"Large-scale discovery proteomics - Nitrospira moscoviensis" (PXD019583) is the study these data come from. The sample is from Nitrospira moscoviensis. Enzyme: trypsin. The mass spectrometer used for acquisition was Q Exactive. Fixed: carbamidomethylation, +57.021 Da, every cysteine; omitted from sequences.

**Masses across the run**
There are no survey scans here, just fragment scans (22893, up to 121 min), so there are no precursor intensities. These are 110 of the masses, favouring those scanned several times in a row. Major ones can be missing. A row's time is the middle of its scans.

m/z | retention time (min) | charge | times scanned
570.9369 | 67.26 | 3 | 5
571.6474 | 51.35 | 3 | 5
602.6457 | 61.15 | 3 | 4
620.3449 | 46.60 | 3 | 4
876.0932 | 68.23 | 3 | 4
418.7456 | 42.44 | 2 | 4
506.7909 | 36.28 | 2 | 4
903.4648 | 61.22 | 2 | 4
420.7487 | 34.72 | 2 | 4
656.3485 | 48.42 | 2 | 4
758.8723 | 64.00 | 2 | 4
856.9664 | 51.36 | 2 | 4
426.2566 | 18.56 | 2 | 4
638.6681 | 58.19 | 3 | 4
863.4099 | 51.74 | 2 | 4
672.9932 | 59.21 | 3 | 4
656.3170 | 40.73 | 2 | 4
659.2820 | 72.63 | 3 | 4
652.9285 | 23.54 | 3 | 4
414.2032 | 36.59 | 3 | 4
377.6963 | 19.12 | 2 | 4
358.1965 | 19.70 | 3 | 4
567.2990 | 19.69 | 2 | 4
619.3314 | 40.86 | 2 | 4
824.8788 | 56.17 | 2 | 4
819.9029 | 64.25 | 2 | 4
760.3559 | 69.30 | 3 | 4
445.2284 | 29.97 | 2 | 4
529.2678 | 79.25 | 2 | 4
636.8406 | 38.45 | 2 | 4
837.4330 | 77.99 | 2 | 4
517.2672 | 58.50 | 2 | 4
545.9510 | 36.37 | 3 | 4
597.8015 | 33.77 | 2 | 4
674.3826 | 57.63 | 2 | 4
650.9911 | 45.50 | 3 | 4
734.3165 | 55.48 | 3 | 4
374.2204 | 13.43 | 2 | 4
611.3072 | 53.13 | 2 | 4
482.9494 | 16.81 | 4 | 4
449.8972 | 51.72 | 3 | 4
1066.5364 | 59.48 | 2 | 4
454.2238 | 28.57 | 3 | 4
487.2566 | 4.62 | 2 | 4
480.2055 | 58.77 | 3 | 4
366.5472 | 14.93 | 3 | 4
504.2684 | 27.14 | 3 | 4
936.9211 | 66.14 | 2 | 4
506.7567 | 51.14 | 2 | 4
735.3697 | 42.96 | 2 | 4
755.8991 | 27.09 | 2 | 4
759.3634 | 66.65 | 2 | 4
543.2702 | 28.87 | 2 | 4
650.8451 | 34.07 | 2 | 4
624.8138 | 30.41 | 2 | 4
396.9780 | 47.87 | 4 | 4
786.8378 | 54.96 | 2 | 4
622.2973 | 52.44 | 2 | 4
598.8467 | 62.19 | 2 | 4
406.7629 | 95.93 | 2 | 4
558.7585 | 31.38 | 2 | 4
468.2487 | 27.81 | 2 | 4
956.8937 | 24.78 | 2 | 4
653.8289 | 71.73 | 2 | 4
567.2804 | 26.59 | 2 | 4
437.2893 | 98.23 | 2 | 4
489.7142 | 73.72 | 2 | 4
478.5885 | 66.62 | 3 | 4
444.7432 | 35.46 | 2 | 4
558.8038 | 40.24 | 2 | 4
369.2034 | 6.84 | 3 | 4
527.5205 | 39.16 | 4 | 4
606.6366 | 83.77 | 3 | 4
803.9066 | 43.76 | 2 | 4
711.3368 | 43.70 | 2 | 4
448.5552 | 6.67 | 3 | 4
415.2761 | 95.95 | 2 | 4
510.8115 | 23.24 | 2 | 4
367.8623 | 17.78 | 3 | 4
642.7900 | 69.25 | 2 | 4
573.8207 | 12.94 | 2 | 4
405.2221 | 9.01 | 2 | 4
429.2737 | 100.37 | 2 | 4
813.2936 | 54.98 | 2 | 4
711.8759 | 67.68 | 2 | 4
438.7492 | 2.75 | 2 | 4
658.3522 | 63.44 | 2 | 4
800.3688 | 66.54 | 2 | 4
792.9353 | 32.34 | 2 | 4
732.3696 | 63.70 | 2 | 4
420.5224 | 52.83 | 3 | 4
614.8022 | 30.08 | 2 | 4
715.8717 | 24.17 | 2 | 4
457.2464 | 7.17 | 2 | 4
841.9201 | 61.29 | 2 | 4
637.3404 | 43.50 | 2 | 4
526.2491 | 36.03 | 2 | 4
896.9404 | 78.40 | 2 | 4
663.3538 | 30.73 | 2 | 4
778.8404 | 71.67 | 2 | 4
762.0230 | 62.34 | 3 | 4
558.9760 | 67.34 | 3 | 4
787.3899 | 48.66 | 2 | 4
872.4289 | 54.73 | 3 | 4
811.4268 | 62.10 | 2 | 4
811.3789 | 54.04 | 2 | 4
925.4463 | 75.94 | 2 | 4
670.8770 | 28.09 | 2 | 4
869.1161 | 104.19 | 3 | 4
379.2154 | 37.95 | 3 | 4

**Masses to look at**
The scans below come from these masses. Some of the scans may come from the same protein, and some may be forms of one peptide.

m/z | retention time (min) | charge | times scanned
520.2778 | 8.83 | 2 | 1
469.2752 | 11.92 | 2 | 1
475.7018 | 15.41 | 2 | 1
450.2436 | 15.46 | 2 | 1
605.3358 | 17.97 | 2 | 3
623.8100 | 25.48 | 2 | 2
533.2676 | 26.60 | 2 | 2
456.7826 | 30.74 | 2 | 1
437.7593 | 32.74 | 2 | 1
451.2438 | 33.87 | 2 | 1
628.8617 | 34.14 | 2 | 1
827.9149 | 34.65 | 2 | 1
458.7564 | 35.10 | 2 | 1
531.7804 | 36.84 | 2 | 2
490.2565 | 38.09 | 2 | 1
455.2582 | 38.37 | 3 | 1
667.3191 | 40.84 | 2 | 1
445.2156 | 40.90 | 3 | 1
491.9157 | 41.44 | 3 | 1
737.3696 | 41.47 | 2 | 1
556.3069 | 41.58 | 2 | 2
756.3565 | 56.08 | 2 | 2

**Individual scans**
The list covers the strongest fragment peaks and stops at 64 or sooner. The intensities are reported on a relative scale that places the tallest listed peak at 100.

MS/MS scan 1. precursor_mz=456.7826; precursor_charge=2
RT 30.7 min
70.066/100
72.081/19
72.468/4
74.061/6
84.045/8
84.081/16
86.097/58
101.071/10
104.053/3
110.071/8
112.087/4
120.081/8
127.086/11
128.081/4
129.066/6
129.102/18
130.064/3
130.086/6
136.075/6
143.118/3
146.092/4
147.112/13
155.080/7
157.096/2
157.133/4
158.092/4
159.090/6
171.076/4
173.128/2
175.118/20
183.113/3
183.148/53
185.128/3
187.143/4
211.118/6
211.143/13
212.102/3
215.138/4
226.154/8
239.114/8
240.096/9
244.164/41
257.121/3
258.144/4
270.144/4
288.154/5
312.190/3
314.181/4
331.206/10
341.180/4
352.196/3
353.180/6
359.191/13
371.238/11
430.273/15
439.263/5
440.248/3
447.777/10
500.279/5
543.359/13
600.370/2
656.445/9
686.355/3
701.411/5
Sequences that fit:
  QQIIVGVR (confident)
From: Putative Outer membrane efflux protein (NITMOv2_3577, A0A0K2GGL0)
Annotated peaks:
ion	m/z
y1 +R	175.118
y3 +GV	331.206
y4 +V	430.273
y5 +I	543.359
y6 +I	656.445
b2 +QQ	257.121
y1-17	158.092
y3-17	314.181
b2-18	239.114
b2-17	240.096
b3-18	352.196
b3-17	353.180
a1	101.071
parent-18^2	447.777
imm(V)	72.081
imm(Q-17)	84.045
imm(L/I)	86.097
imm(R-17)	112.087

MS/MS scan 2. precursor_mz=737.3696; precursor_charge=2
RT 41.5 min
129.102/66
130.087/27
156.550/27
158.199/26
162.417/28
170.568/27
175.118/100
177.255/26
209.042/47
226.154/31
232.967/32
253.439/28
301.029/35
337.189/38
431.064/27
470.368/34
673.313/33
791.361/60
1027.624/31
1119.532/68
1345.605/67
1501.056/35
Sequences that fit:
  KPEGGTLGAELMDR (probable)
From: Light-independent protochlorophyllide reductase subunit B-like C-terminal domain-containing protein (NITMOv2_0362, A0A0K2G763)
Annotated peaks:
ion	m/z
y1 +R	175.118
y7	791.361
y11	1119.532
y13 +PE	1345.605
y13^2	673.313
b2 +KP	226.154
b3-18	337.189

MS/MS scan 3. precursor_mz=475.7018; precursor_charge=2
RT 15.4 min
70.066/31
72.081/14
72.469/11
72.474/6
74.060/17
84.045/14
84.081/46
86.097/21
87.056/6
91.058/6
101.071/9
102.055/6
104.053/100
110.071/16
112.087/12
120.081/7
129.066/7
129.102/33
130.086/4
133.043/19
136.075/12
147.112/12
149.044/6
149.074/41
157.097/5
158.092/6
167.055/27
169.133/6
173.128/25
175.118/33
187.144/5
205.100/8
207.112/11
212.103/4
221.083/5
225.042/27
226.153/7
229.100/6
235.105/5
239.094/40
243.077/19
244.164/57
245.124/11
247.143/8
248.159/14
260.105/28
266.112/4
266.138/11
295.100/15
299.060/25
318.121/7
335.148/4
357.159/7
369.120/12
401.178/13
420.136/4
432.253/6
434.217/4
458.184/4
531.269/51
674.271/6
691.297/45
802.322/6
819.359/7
Sequences that fit:
  MQCPVCR (confident)
From: DNA gyrase inhibitor YacG (yacG, A0A0K2GI93)
Annotated peaks:
ion	m/z
y1 +R	175.118
y2 +C	335.148
y3 +V	434.217
y4 +P	531.269
y4^2	266.138
y5 +C	691.297
y6 +Q	819.359
b2 +MQ	260.105
b3 +C	420.136
y1-17	158.092
y2-17	318.121
y5-17	674.271
b2-17	243.077
int. CPV	357.159
imm(P)	70.066
imm(V)	72.081
imm(Q-17)	84.045
imm(Q)	101.071
imm(M)	104.053
imm(R-17)	112.087
imm(C(cam))	133.043

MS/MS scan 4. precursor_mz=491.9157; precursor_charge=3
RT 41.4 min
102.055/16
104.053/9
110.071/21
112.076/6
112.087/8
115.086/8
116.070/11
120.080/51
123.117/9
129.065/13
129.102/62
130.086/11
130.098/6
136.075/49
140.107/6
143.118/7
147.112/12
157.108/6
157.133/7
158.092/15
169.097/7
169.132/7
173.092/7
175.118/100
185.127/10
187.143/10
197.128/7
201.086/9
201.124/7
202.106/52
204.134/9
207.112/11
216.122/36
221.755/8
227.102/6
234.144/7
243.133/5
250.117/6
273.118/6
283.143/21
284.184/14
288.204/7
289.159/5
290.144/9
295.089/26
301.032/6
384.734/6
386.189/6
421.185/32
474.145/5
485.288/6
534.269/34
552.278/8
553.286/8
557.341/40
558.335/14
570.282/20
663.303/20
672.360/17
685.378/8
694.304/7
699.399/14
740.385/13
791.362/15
Sequences that fit:
  KPEGGTLGAELMDR (confident)
From: Light-independent protochlorophyllide reductase subunit B-like C-terminal domain-containing protein (NITMOv2_0362, A0A0K2G763)
Annotated peaks:
ion	m/z
y1 +R	175.118
y2 +D	290.144
y3 +M	421.185
y4 +L	534.269
y5 +E	663.303
y7 +GA	791.362
b6	570.282
b8 +LG	740.385
y1-18	157.108
y1-17	158.092
y2-17	273.118
b3-18^2	169.097
b6-18	552.278
imm(E)	102.055
imm(M)	104.053
imm(R-17)	112.087

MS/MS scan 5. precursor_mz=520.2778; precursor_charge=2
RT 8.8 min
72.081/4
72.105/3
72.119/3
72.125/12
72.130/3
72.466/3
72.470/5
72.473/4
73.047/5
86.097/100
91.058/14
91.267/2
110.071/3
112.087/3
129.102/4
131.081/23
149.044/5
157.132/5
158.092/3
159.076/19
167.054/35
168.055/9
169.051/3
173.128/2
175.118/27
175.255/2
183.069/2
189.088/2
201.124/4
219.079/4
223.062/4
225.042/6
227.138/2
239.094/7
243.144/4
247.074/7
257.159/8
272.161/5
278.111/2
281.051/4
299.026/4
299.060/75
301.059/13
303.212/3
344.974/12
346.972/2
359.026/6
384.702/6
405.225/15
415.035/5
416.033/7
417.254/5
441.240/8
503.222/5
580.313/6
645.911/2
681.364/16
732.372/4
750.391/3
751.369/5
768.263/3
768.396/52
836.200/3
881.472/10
Sequences that fit:
  SAISTYNKR (confident)
From: Putative Outer membrane efflux protein (NITMOv2_3577, A0A0K2GGL0)
Annotated peaks:
ion	m/z
y1 +R	175.118
y2 +K	303.212
y3 +N	417.254
y4 +Y	580.313
y5 +T	681.364
y6 +S	768.396
y6^2	384.702
y7 +I	881.472
y7^2	441.240
b2 +SA	159.076
b3 +I	272.161
y1-17	158.092
y6-18	750.391
y6-17	751.369
a2	131.081
int. IS-28	173.128
int. ST	189.088
int. IS	201.124
int. NK	243.144
int. YN	278.111
imm(L/I)	86.097
imm(R-17)	112.087

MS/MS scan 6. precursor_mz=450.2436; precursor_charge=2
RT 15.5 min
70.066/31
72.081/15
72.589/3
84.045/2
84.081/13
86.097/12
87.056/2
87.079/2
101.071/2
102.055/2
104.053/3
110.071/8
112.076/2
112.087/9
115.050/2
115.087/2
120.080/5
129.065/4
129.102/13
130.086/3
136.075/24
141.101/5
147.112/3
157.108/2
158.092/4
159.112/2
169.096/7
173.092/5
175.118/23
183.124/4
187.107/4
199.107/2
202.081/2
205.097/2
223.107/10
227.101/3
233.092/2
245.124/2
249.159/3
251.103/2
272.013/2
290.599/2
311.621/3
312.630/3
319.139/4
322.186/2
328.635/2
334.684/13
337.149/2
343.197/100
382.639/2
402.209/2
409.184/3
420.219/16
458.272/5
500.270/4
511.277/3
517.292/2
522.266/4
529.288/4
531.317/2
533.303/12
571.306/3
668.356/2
Sequences that fit: none found

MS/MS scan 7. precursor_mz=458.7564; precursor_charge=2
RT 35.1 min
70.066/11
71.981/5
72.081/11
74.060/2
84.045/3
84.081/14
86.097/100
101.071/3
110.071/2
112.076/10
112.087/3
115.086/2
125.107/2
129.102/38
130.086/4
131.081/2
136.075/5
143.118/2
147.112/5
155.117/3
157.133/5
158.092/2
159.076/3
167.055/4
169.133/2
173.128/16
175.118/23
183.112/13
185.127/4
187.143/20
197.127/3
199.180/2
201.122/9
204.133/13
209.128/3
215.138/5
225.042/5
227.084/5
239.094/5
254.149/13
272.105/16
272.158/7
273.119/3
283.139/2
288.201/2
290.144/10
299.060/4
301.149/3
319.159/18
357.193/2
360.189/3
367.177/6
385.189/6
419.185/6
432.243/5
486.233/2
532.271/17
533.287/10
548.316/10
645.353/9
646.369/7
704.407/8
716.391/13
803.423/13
Sequences that fit:
  LSALLEDR (confident)
From: histidine kinase (NITMOv2_0515, A0A0K2G7L0)
Annotated peaks:
ion	m/z
y1 +R	175.118
y2 +D	290.144
y3 +E	419.185
y4 +L	532.271
y5 +L	645.353
y6 +A	716.391
y7 +S	803.423
b2 +LS	201.122
b3 +A	272.158
y1-17	158.092
y2-17	273.119
b2-18	183.112
b3-18	254.149
a2	173.128
int. SA-28	131.081
int. AL-28	157.133
int. SA	159.076
int. AL	185.127
imm(E-18)	84.045
imm(L/I)	86.097
imm(R-17)	112.087

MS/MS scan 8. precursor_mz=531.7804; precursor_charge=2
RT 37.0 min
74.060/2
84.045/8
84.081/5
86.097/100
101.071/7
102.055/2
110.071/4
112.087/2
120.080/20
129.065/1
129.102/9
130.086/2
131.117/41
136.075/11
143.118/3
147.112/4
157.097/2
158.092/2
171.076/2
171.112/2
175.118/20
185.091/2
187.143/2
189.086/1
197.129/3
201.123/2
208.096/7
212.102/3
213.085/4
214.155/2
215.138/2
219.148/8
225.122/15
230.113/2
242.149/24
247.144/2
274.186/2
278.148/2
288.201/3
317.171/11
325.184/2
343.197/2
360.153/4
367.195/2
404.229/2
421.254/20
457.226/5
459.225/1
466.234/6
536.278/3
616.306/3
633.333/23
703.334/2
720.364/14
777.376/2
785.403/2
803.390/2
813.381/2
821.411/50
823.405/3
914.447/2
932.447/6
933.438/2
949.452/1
Sequences that fit:
  LQTSPDFVR (confident)
From: Light-independent protochlorophyllide reductase subunit B-like C-terminal domain-containing protein (NITMOv2_0362, A0A0K2G763)
Annotated peaks:
ion	m/z
y1 +R	175.118
y2 +V	274.186
y3 +F	421.254
y4 +D	536.278
y5 +P	633.333
y5^2	317.171
y6 +S	720.364
y7 +T	821.411
b2 +LQ	242.149
b3 +T	343.197
y1-17	158.092
y3-17	404.229
y5-17	616.306
y6-17	703.334
y8-17	932.447
y8-18^2	466.234
b2-17	225.122
b3-18	325.184
a2	214.155
int. SP-28	157.097
int. TS-18	171.076
int. SP	185.091
int. TS	189.086
int. QT-18	212.102
int. PD	213.085
int. FV-28	219.148
int. QT	230.113
int. FV	247.144
int. PDF	360.153
int. PDFV	459.225
imm(T)	74.060
imm(Q-17)	84.045
imm(L/I)	86.097
imm(Q)	101.071
imm(R-17)	112.087
imm(F)	120.080

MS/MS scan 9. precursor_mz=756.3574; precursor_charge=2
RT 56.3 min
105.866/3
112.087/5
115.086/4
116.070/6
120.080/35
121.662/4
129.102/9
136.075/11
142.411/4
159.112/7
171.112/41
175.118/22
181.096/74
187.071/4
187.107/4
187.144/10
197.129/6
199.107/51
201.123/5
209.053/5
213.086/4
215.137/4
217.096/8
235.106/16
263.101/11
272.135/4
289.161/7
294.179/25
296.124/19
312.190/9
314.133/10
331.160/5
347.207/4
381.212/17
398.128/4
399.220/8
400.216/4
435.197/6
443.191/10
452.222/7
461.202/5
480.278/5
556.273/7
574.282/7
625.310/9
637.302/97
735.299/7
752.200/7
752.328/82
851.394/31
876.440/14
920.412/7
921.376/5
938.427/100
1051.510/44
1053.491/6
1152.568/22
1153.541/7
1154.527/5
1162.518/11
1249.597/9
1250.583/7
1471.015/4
Sequences that fit:
  FDPTLSVN(deam)GQYNR (confident)
From: Putative Outer membrane efflux protein (NITMOv2_3577, A0A0K2GGL0)
Annotated peaks:
ion	m/z
y1 +R	175.118
y2 +N	289.161
y3 +Y	452.222
y5 +GQ	637.302
y6 +N(deam)	752.328
y7 +V	851.394
y8 +S	938.427
y9 +L	1051.510
y10 +T	1152.568
y11 +P	1249.597
y11^2	625.310
b2 +FD	263.101
b4 +PT	461.202
b5 +L	574.282
y2-17	272.135
y3-17	435.197
y6-17	735.299
y8-18	920.412
b4-18	443.191
b5-18	556.273
a2	235.106
int. SV-28	159.112
int. PT-28	171.112
int. PT-18	181.096
int. SV	187.107
int. TL-28	187.144
int. TL-18	197.129
int. PT	199.107
int. LS	201.123
int. DP	213.086
int. TL	215.137
int. PTL-18	294.179
int. DPT-18	296.124
int. PTL	312.190
int. DPT	314.133
int. PTLS	399.220
imm(R-17)	112.087
imm(F)	120.080
imm(Y)	136.075

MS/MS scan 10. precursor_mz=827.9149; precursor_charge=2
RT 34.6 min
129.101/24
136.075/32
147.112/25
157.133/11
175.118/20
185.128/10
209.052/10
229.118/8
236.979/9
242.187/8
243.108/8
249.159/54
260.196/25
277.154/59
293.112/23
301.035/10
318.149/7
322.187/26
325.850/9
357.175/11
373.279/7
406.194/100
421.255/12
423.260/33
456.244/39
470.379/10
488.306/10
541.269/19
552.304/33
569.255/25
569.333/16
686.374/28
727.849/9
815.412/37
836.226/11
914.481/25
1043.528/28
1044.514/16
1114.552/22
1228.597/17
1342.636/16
Sequences that fit:
  IAQNNAEVEQHVFR (confident)
From: Putative Outer membrane efflux protein (NITMOv2_3577, A0A0K2GGL0)
Annotated peaks:
ion	m/z
y1 +R	175.118
y2 +F	322.187
y3 +V	421.255
y5 +QH	686.374
y6 +E	815.412
y7 +V	914.481
y8 +E	1043.528
y9 +A	1114.552
y10 +N	1228.597
y11 +N	1342.636
b2 +IA	185.128
b5 +QNN	541.269
a2	157.133
int. VEQ	357.175

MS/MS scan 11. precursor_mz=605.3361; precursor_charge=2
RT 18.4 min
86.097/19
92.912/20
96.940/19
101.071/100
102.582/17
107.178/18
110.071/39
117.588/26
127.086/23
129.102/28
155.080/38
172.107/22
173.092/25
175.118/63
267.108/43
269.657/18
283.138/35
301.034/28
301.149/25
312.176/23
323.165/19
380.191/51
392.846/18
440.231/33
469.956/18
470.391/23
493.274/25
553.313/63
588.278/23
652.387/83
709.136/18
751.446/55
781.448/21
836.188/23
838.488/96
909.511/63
Sequences that fit:
  ATQASVVLQHR (confident)
From: histidine kinase (NITMOv2_0515, A0A0K2G7L0)
Annotated peaks:
ion	m/z
y1 +R	175.118
y2 +H	312.176
y3 +Q	440.231
y4 +L	553.313
y5 +V	652.387
y6 +V	751.446
y7 +S	838.488
y8 +A	909.511
b2 +AT	173.092
b3 +Q	301.149
b2-18	155.080
b3-18	283.138
imm(L/I)	86.097
imm(Q)	101.071
imm(H)	110.071

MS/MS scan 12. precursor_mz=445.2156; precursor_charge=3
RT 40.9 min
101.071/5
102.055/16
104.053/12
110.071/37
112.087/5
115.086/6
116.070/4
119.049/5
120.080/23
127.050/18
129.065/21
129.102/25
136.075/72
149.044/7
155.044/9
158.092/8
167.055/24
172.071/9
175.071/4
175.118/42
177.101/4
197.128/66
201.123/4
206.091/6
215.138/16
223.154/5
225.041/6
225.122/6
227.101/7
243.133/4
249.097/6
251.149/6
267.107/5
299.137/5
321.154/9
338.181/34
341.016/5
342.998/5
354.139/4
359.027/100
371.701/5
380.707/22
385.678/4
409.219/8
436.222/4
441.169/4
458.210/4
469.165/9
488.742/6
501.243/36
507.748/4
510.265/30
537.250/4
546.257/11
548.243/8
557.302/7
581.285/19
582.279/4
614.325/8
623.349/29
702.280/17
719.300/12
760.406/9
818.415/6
Sequences that fit:
  EIDSEHLTSFR (confident)
From: Light-independent protochlorophyllide reductase subunit B-like C-terminal domain-containing protein (NITMOv2_0362, A0A0K2G763)
Annotated peaks:
ion	m/z
y1 +R	175.118
y3 +SF	409.219
y4 +T	510.265
y5 +L	623.349
y6 +H	760.406
y6^2	380.707
y8^2 +SE	488.742
y9^2 +D	546.257
b2 +EI	243.133
y1-17	158.092
y6-18^2	371.701
y7-18^2	436.222
y9-18^2	537.250
b2-18	225.122
a1	102.055
a2	215.138
int. SEH	354.139
int. DSEH	469.165
imm(H)	110.071
imm(R-17)	112.087
imm(F)	120.080

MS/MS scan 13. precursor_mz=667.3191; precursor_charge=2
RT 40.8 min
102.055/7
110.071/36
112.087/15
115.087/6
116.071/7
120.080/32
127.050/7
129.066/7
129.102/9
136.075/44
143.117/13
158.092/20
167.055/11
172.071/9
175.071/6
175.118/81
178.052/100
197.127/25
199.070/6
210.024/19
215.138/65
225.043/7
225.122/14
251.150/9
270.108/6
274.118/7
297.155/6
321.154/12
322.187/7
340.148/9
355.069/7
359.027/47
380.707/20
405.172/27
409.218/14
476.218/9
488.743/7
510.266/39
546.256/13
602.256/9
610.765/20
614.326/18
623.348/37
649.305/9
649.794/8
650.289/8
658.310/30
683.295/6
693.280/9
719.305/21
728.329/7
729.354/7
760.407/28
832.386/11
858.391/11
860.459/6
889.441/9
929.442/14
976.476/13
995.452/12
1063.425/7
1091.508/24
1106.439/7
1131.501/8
The same neutral mass as scan 12, in a different charge state and at about the same time. Shared peaks include that scan's y1, y3, y4, y5, y6, y6^2, y8^2 and y9^2.
Sequences that fit:
  EIDSEHLTSFR (confident)
From: Light-independent protochlorophyllide reductase subunit B-like C-terminal domain-containing protein (NITMOv2_0362, A0A0K2G763)
Annotated peaks:
ion	m/z
y1 +R	175.118
y2 +F	322.187
y3 +S	409.218
y4 +T	510.266
y5 +L	623.348
y6 +H	760.407
y6^2	380.707
y7 +E	889.441
y8 +S	976.476
y8^2	488.743
y9 +D	1091.508
y9^2	546.256
y1-17	158.092
b2-18	225.122
b3-18	340.148
b6-18	693.280
a1	102.055
a2	215.138
parent-18^2	658.310
int. HL	251.150
imm(H)	110.071
imm(R-17)	112.087
imm(F)	120.080

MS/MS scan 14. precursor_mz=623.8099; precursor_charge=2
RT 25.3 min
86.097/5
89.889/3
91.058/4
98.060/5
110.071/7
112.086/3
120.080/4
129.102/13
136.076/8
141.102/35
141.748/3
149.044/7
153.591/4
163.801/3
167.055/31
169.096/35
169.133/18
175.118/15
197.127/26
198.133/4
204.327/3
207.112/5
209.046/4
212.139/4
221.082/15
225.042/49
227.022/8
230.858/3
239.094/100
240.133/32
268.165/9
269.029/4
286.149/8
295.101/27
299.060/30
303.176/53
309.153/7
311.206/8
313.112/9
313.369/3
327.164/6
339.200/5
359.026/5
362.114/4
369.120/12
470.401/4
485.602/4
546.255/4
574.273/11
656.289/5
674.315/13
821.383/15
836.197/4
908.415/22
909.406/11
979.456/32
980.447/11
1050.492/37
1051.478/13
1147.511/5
Sequences that fit:
  VPAASFQQDQR (confident)
From: Homoserine dehydrogenase (hom, A0A0K2GJN8)
Annotated peaks:
ion	m/z
y1 +R	175.118
y2 +Q	303.176
y4 +QD	546.255
y5 +Q	674.315
y6 +F	821.383
y7 +S	908.415
y8 +A	979.456
y9 +A	1050.492
y10^2 +P	574.273
b2 +VP	197.127
b3 +A	268.165
b4 +A	339.200
y2-17	286.149
a2	169.133
a4	311.206
int. PAA	240.133
int. PAAS	327.164
imm(R-17)	112.086
imm(F)	120.080
b2 isotope	198.133

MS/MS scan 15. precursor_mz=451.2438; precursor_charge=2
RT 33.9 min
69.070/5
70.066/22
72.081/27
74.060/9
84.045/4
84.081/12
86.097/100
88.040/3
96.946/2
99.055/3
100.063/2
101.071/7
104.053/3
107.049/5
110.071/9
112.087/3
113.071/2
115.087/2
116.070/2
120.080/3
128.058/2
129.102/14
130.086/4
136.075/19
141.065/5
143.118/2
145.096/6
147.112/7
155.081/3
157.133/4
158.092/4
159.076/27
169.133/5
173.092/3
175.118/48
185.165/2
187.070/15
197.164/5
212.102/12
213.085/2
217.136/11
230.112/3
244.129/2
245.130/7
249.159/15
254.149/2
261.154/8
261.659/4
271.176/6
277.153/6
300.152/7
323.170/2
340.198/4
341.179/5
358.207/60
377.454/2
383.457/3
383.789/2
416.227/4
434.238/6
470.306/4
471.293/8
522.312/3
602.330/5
Sequences that fit:
  DAIMIPNK (confident)
From: Polyribonucleotide nucleotidyltransferase (pnp, A0A0K2GJQ2)
Annotated peaks:
ion	m/z
y1 +K	147.112
y2 +N	261.154
y3 +P	358.207
y4 +I	471.293
y5 +M	602.330
b2 +DA	187.070
b3 +I	300.152
y1-18	129.102
y1-17	130.086
y2-17	244.129
y3-18	340.198
y3-17	341.179
a1	88.040
a2	159.076
int. PN	212.102
int. IM-28	217.136
int. IM	245.130
imm(P)	70.066
imm(K-17)	84.081
imm(L/I)	86.097
imm(M)	104.053

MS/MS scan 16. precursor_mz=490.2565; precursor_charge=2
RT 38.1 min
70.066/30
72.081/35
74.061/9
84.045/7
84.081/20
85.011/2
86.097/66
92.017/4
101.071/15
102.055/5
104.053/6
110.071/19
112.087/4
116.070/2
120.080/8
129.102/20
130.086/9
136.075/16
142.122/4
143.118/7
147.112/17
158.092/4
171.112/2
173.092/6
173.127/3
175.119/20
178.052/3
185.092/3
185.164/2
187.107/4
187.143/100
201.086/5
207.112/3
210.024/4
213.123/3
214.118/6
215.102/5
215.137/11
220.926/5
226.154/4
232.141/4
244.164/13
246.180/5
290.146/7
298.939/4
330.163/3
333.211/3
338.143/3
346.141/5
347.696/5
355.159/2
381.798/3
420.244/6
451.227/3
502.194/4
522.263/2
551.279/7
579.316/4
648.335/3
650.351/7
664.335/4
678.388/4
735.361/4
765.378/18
Sequences that fit:
  TIDVMSSVK (confident)
From: UDP-2,3-diacylglucosamine pyrophosphatase (NITMOv2_3535, A0A0K2GH48)
Annotated peaks:
ion	m/z
y1 +K	147.112
y2 +V	246.180
y3 +S	333.211
y4 +S	420.244
y5 +M	551.279
y6 +V	650.351
y7 +D	765.378
b2 +TI	215.137
b3 +D	330.163
y1-18	129.102
y1-17	130.086
a1	74.061
a2	187.143
int. SV	187.107
int. DV	215.102
int. DVM	346.141
imm(V)	72.081
imm(K-17)	84.081
imm(L/I)	86.097
imm(M)	104.053

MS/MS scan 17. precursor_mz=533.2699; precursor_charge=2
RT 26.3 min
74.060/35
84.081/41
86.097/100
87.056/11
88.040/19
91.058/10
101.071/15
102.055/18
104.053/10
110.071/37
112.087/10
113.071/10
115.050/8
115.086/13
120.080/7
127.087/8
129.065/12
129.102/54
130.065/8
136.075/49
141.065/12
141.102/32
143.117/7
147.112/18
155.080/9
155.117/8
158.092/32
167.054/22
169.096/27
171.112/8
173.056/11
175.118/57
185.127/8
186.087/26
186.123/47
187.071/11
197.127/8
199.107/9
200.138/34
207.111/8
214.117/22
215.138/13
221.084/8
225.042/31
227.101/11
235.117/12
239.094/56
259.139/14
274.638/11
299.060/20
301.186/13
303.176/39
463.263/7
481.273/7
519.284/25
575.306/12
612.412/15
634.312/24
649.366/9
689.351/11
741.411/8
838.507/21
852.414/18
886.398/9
Sequences that fit:
  NVYLSADQR (probable)
From: Pantothenate synthetase (panC, A0A0K2G7K0)
Annotated peaks:
ion	m/z
y1 +R	175.118
y2 +Q	303.176
y6	689.351
y7 +Y	852.414
b2 +NV	214.117
y1-17	158.092
a1	87.056
a2	186.123
imm(L/I)	86.097
imm(D)	88.040
imm(Q)	101.071
imm(R-17)	112.087
imm(Y)	136.075

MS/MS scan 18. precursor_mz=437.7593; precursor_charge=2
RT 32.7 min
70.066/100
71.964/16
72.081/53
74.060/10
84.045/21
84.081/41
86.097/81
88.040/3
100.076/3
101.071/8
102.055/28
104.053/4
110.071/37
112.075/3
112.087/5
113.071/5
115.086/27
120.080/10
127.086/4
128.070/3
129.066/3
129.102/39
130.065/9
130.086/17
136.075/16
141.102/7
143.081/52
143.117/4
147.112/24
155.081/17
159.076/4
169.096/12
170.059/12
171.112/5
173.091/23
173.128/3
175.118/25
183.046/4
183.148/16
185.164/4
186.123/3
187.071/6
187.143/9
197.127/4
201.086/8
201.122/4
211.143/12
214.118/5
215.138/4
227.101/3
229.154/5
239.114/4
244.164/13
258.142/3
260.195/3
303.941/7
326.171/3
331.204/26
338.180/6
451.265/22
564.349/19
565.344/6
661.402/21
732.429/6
Sequences that fit:
  AAAPLLYR (confident)
From: Pantothenate synthetase (panC, A0A0K2G7K0)
Annotated peaks:
ion	m/z
y1 +R	175.118
y2 +Y	338.180
y3 +L	451.265
y4 +L	564.349
y5 +P	661.402
y5^2	331.204
b2 +AA	143.081
b3 +A	214.118
a2	115.086
a3	186.123
int. AP-28	141.102
int. AP	169.096
int. PL-28	183.148
int. PL	211.143
imm(P)	70.066
imm(L/I)	86.097
imm(R-17)	112.087
imm(Y)	136.075

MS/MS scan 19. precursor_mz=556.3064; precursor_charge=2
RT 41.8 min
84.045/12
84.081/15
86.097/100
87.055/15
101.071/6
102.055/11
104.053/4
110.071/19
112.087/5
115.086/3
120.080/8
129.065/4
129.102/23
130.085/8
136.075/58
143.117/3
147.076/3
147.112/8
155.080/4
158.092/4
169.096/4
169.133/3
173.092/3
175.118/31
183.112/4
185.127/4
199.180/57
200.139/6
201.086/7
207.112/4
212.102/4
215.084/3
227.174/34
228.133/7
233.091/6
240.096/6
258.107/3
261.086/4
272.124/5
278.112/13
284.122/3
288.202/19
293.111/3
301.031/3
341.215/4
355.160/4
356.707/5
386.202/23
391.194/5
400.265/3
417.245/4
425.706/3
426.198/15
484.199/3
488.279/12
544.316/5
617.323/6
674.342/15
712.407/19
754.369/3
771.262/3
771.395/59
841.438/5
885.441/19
Sequences that fit:
  LLNPGEAELR (confident)
From: Putative Outer membrane efflux protein (NITMOv2_3577, A0A0K2GGL0)
Annotated peaks:
ion	m/z
y1 +R	175.118
y2 +L	288.202
y3 +E	417.245
y4 +A	488.279
y5 +E	617.323
y6 +G	674.342
y7 +P	771.395
y7^2	386.202
y8 +N	885.441
b2 +LL	227.174
b3 +N	341.215
y1-17	158.092
y7-17	754.369
a2	199.180
int. PG	155.080
int. EA-28	173.092
int. LN-28	200.139
int. EA	201.086
int. NP	212.102
int. LN	228.133
int. GEA-18	240.096
int. GEA	258.107
int. PGE	284.122
int. PGEA	355.160
int. PGEAE	484.199
imm(E-18)	84.045
imm(L/I)	86.097
imm(N)	87.055
imm(E)	102.055
imm(R-17)	112.087

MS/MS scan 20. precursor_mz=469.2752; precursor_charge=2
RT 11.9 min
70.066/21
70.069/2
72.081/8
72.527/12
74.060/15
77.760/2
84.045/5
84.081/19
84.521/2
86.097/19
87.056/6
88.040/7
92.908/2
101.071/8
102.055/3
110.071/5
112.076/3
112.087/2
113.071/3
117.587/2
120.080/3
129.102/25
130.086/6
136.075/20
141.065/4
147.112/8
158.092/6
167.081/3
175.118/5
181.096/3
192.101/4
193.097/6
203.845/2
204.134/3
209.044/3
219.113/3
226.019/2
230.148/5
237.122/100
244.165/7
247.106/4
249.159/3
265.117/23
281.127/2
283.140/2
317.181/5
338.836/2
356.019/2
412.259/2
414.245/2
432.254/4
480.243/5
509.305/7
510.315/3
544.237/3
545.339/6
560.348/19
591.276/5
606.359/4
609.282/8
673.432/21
Sequences that fit:
  TYLGTVRK (probable)
From: Polyribonucleotide nucleotidyltransferase (pnp, A0A0K2GJQ2)
Annotated peaks:
ion	m/z
y1 +K	147.112
y5	560.348
y6 +L	673.432
b2 +TY	265.117
y1-18	129.102
y1-17	130.086
b2-18	247.106
a1	74.060
a2	237.122
int. GTVR	414.245
imm(V)	72.081
imm(K-17)	84.081
imm(L/I)	86.097
imm(R-17)	112.087
imm(Y)	136.075

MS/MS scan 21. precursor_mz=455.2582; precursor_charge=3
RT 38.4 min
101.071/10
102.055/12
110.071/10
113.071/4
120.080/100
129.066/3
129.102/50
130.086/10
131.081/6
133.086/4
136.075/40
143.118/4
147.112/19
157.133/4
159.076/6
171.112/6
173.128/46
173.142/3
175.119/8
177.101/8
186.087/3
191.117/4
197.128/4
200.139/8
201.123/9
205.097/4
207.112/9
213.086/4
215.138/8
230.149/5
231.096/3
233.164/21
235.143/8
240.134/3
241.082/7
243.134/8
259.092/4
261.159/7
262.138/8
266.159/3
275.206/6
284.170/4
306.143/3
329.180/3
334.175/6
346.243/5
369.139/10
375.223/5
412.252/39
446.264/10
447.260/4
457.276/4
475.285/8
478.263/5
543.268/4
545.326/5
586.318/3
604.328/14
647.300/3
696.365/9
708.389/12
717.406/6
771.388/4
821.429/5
Sequences that fit: no peptide assigned

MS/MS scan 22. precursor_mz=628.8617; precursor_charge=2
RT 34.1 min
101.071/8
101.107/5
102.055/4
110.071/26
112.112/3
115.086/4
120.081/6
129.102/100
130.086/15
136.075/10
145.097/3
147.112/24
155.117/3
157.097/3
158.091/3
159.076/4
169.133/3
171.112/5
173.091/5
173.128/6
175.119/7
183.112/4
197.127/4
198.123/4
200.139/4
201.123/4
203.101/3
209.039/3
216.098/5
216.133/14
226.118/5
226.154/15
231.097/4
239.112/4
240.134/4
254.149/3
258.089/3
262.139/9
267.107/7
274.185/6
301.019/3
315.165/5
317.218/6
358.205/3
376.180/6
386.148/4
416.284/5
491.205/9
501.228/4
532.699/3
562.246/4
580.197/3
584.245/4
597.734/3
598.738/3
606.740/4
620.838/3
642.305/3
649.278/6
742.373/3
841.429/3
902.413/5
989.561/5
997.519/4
Sequences that fit:
  KADAN(deam)GIAVVGIK (probable)
From: UDP-2,3-diacylglucosamine pyrophosphatase (NITMOv2_3535, A0A0K2GH48)
Annotated peaks:
ion	m/z
y1 +K	147.112
y3 +GI	317.218
y4 +V	416.284
b2 +KA	200.139
b3 +D	315.165
b5 +AN(deam)	501.228
b8 +GIA	742.373
b11 +VVG	997.519
y1-18	129.102
y1-17	130.086
b2-17	183.112
a1	101.107

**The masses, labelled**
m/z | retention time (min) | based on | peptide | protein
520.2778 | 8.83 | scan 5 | SAISTYNKR | Putative Outer membrane efflux protein (A0A0K2GGL0)
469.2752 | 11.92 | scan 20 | TYLGTVRK | pnp
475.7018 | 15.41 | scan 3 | MQCPVCR | yacG
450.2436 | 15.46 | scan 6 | no label | -
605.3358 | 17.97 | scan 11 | ATQASVVLQHR | histidine kinase (A0A0K2G7L0)
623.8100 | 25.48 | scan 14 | VPAASFQQDQR | hom
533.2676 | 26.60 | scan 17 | NVYLSADQR | panC
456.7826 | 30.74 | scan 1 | QQIIVGVR | Putative Outer membrane efflux protein (A0A0K2GGL0)
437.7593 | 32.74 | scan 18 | AAAPLLYR | panC
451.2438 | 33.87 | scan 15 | DAIMIPNK | pnp
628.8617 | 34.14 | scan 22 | KADAN(deam)GIAVVGIK | UDP-2,3-diacylglucosamine pyrophosphatase (A0A0K2GH48)
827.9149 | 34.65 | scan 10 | IAQNNAEVEQHVFR | Putative Outer membrane efflux protein (A0A0K2GGL0)
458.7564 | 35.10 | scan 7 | LSALLEDR | histidine kinase (A0A0K2G7L0)
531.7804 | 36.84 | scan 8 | LQTSPDFVR | Light-independent protochlorophyllide reductase subunit B-like C-terminal domain-containing protein (A0A0K2G763)
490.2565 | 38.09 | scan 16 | TIDVMSSVK | UDP-2,3-diacylglucosamine pyrophosphatase (A0A0K2GH48)
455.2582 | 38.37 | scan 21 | no label | -
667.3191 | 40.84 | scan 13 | EIDSEHLTSFR | Light-independent protochlorophyllide reductase subunit B-like C-terminal domain-containing protein (A0A0K2G763)
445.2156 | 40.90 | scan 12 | EIDSEHLTSFR | Light-independent protochlorophyllide reductase subunit B-like C-terminal domain-containing protein (A0A0K2G763)
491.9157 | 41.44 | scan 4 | KPEGGTLGAELMDR | Light-independent protochlorophyllide reductase subunit B-like C-terminal domain-containing protein (A0A0K2G763)
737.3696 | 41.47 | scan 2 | KPEGGTLGAELMDR | Light-independent protochlorophyllide reductase subunit B-like C-terminal domain-containing protein (A0A0K2G763)
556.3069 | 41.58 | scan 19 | LLNPGEAELR | Putative Outer membrane efflux protein (A0A0K2GGL0)
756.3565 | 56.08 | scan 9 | FDPTLSVN(deam)GQYNR | Putative Outer membrane efflux protein (A0A0K2GGL0)

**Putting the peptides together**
- Scans 1, 5, 9, 10 and 19: 5 peptides of Putative Outer membrane efflux protein (NITMOv2_3577, A0A0K2GGL0). These scans cover residues 82-94, 190-203, 289-298, 401-409 and 425-432 of its 520 residues.
- Scans 2, 4, 8, 12 and 13: 3 peptides of Light-independent protochlorophyllide reductase subunit B-like C-terminal domain-containing protein (NITMOv2_0362, A0A0K2G763). These scans cover residues 215-223, 241-251 and 309-322 of its 333 residues.
- Scans 7 and 11: 2 peptides of histidine kinase (NITMOv2_0515, A0A0K2G7L0). These scans cover residues 64-71 and 199-209 of its 275 residues.
- Scans 15 and 20: 2 peptides of Polyribonucleotide nucleotidyltransferase (pnp, A0A0K2GJQ2). These scans cover residues 254-261 and 622-629 of its 705 residues.
- Scans 16 and 22: 2 peptides of UDP-2,3-diacylglucosamine pyrophosphatase (NITMOv2_3535, A0A0K2GH48). These scans cover residues 232-240 and 262-274 of its 280 residues.
- Scans 17 and 18: 2 peptides of Pantothenate synthetase (panC, A0A0K2G7K0). These scans cover residues 195-211 of its 292 residues.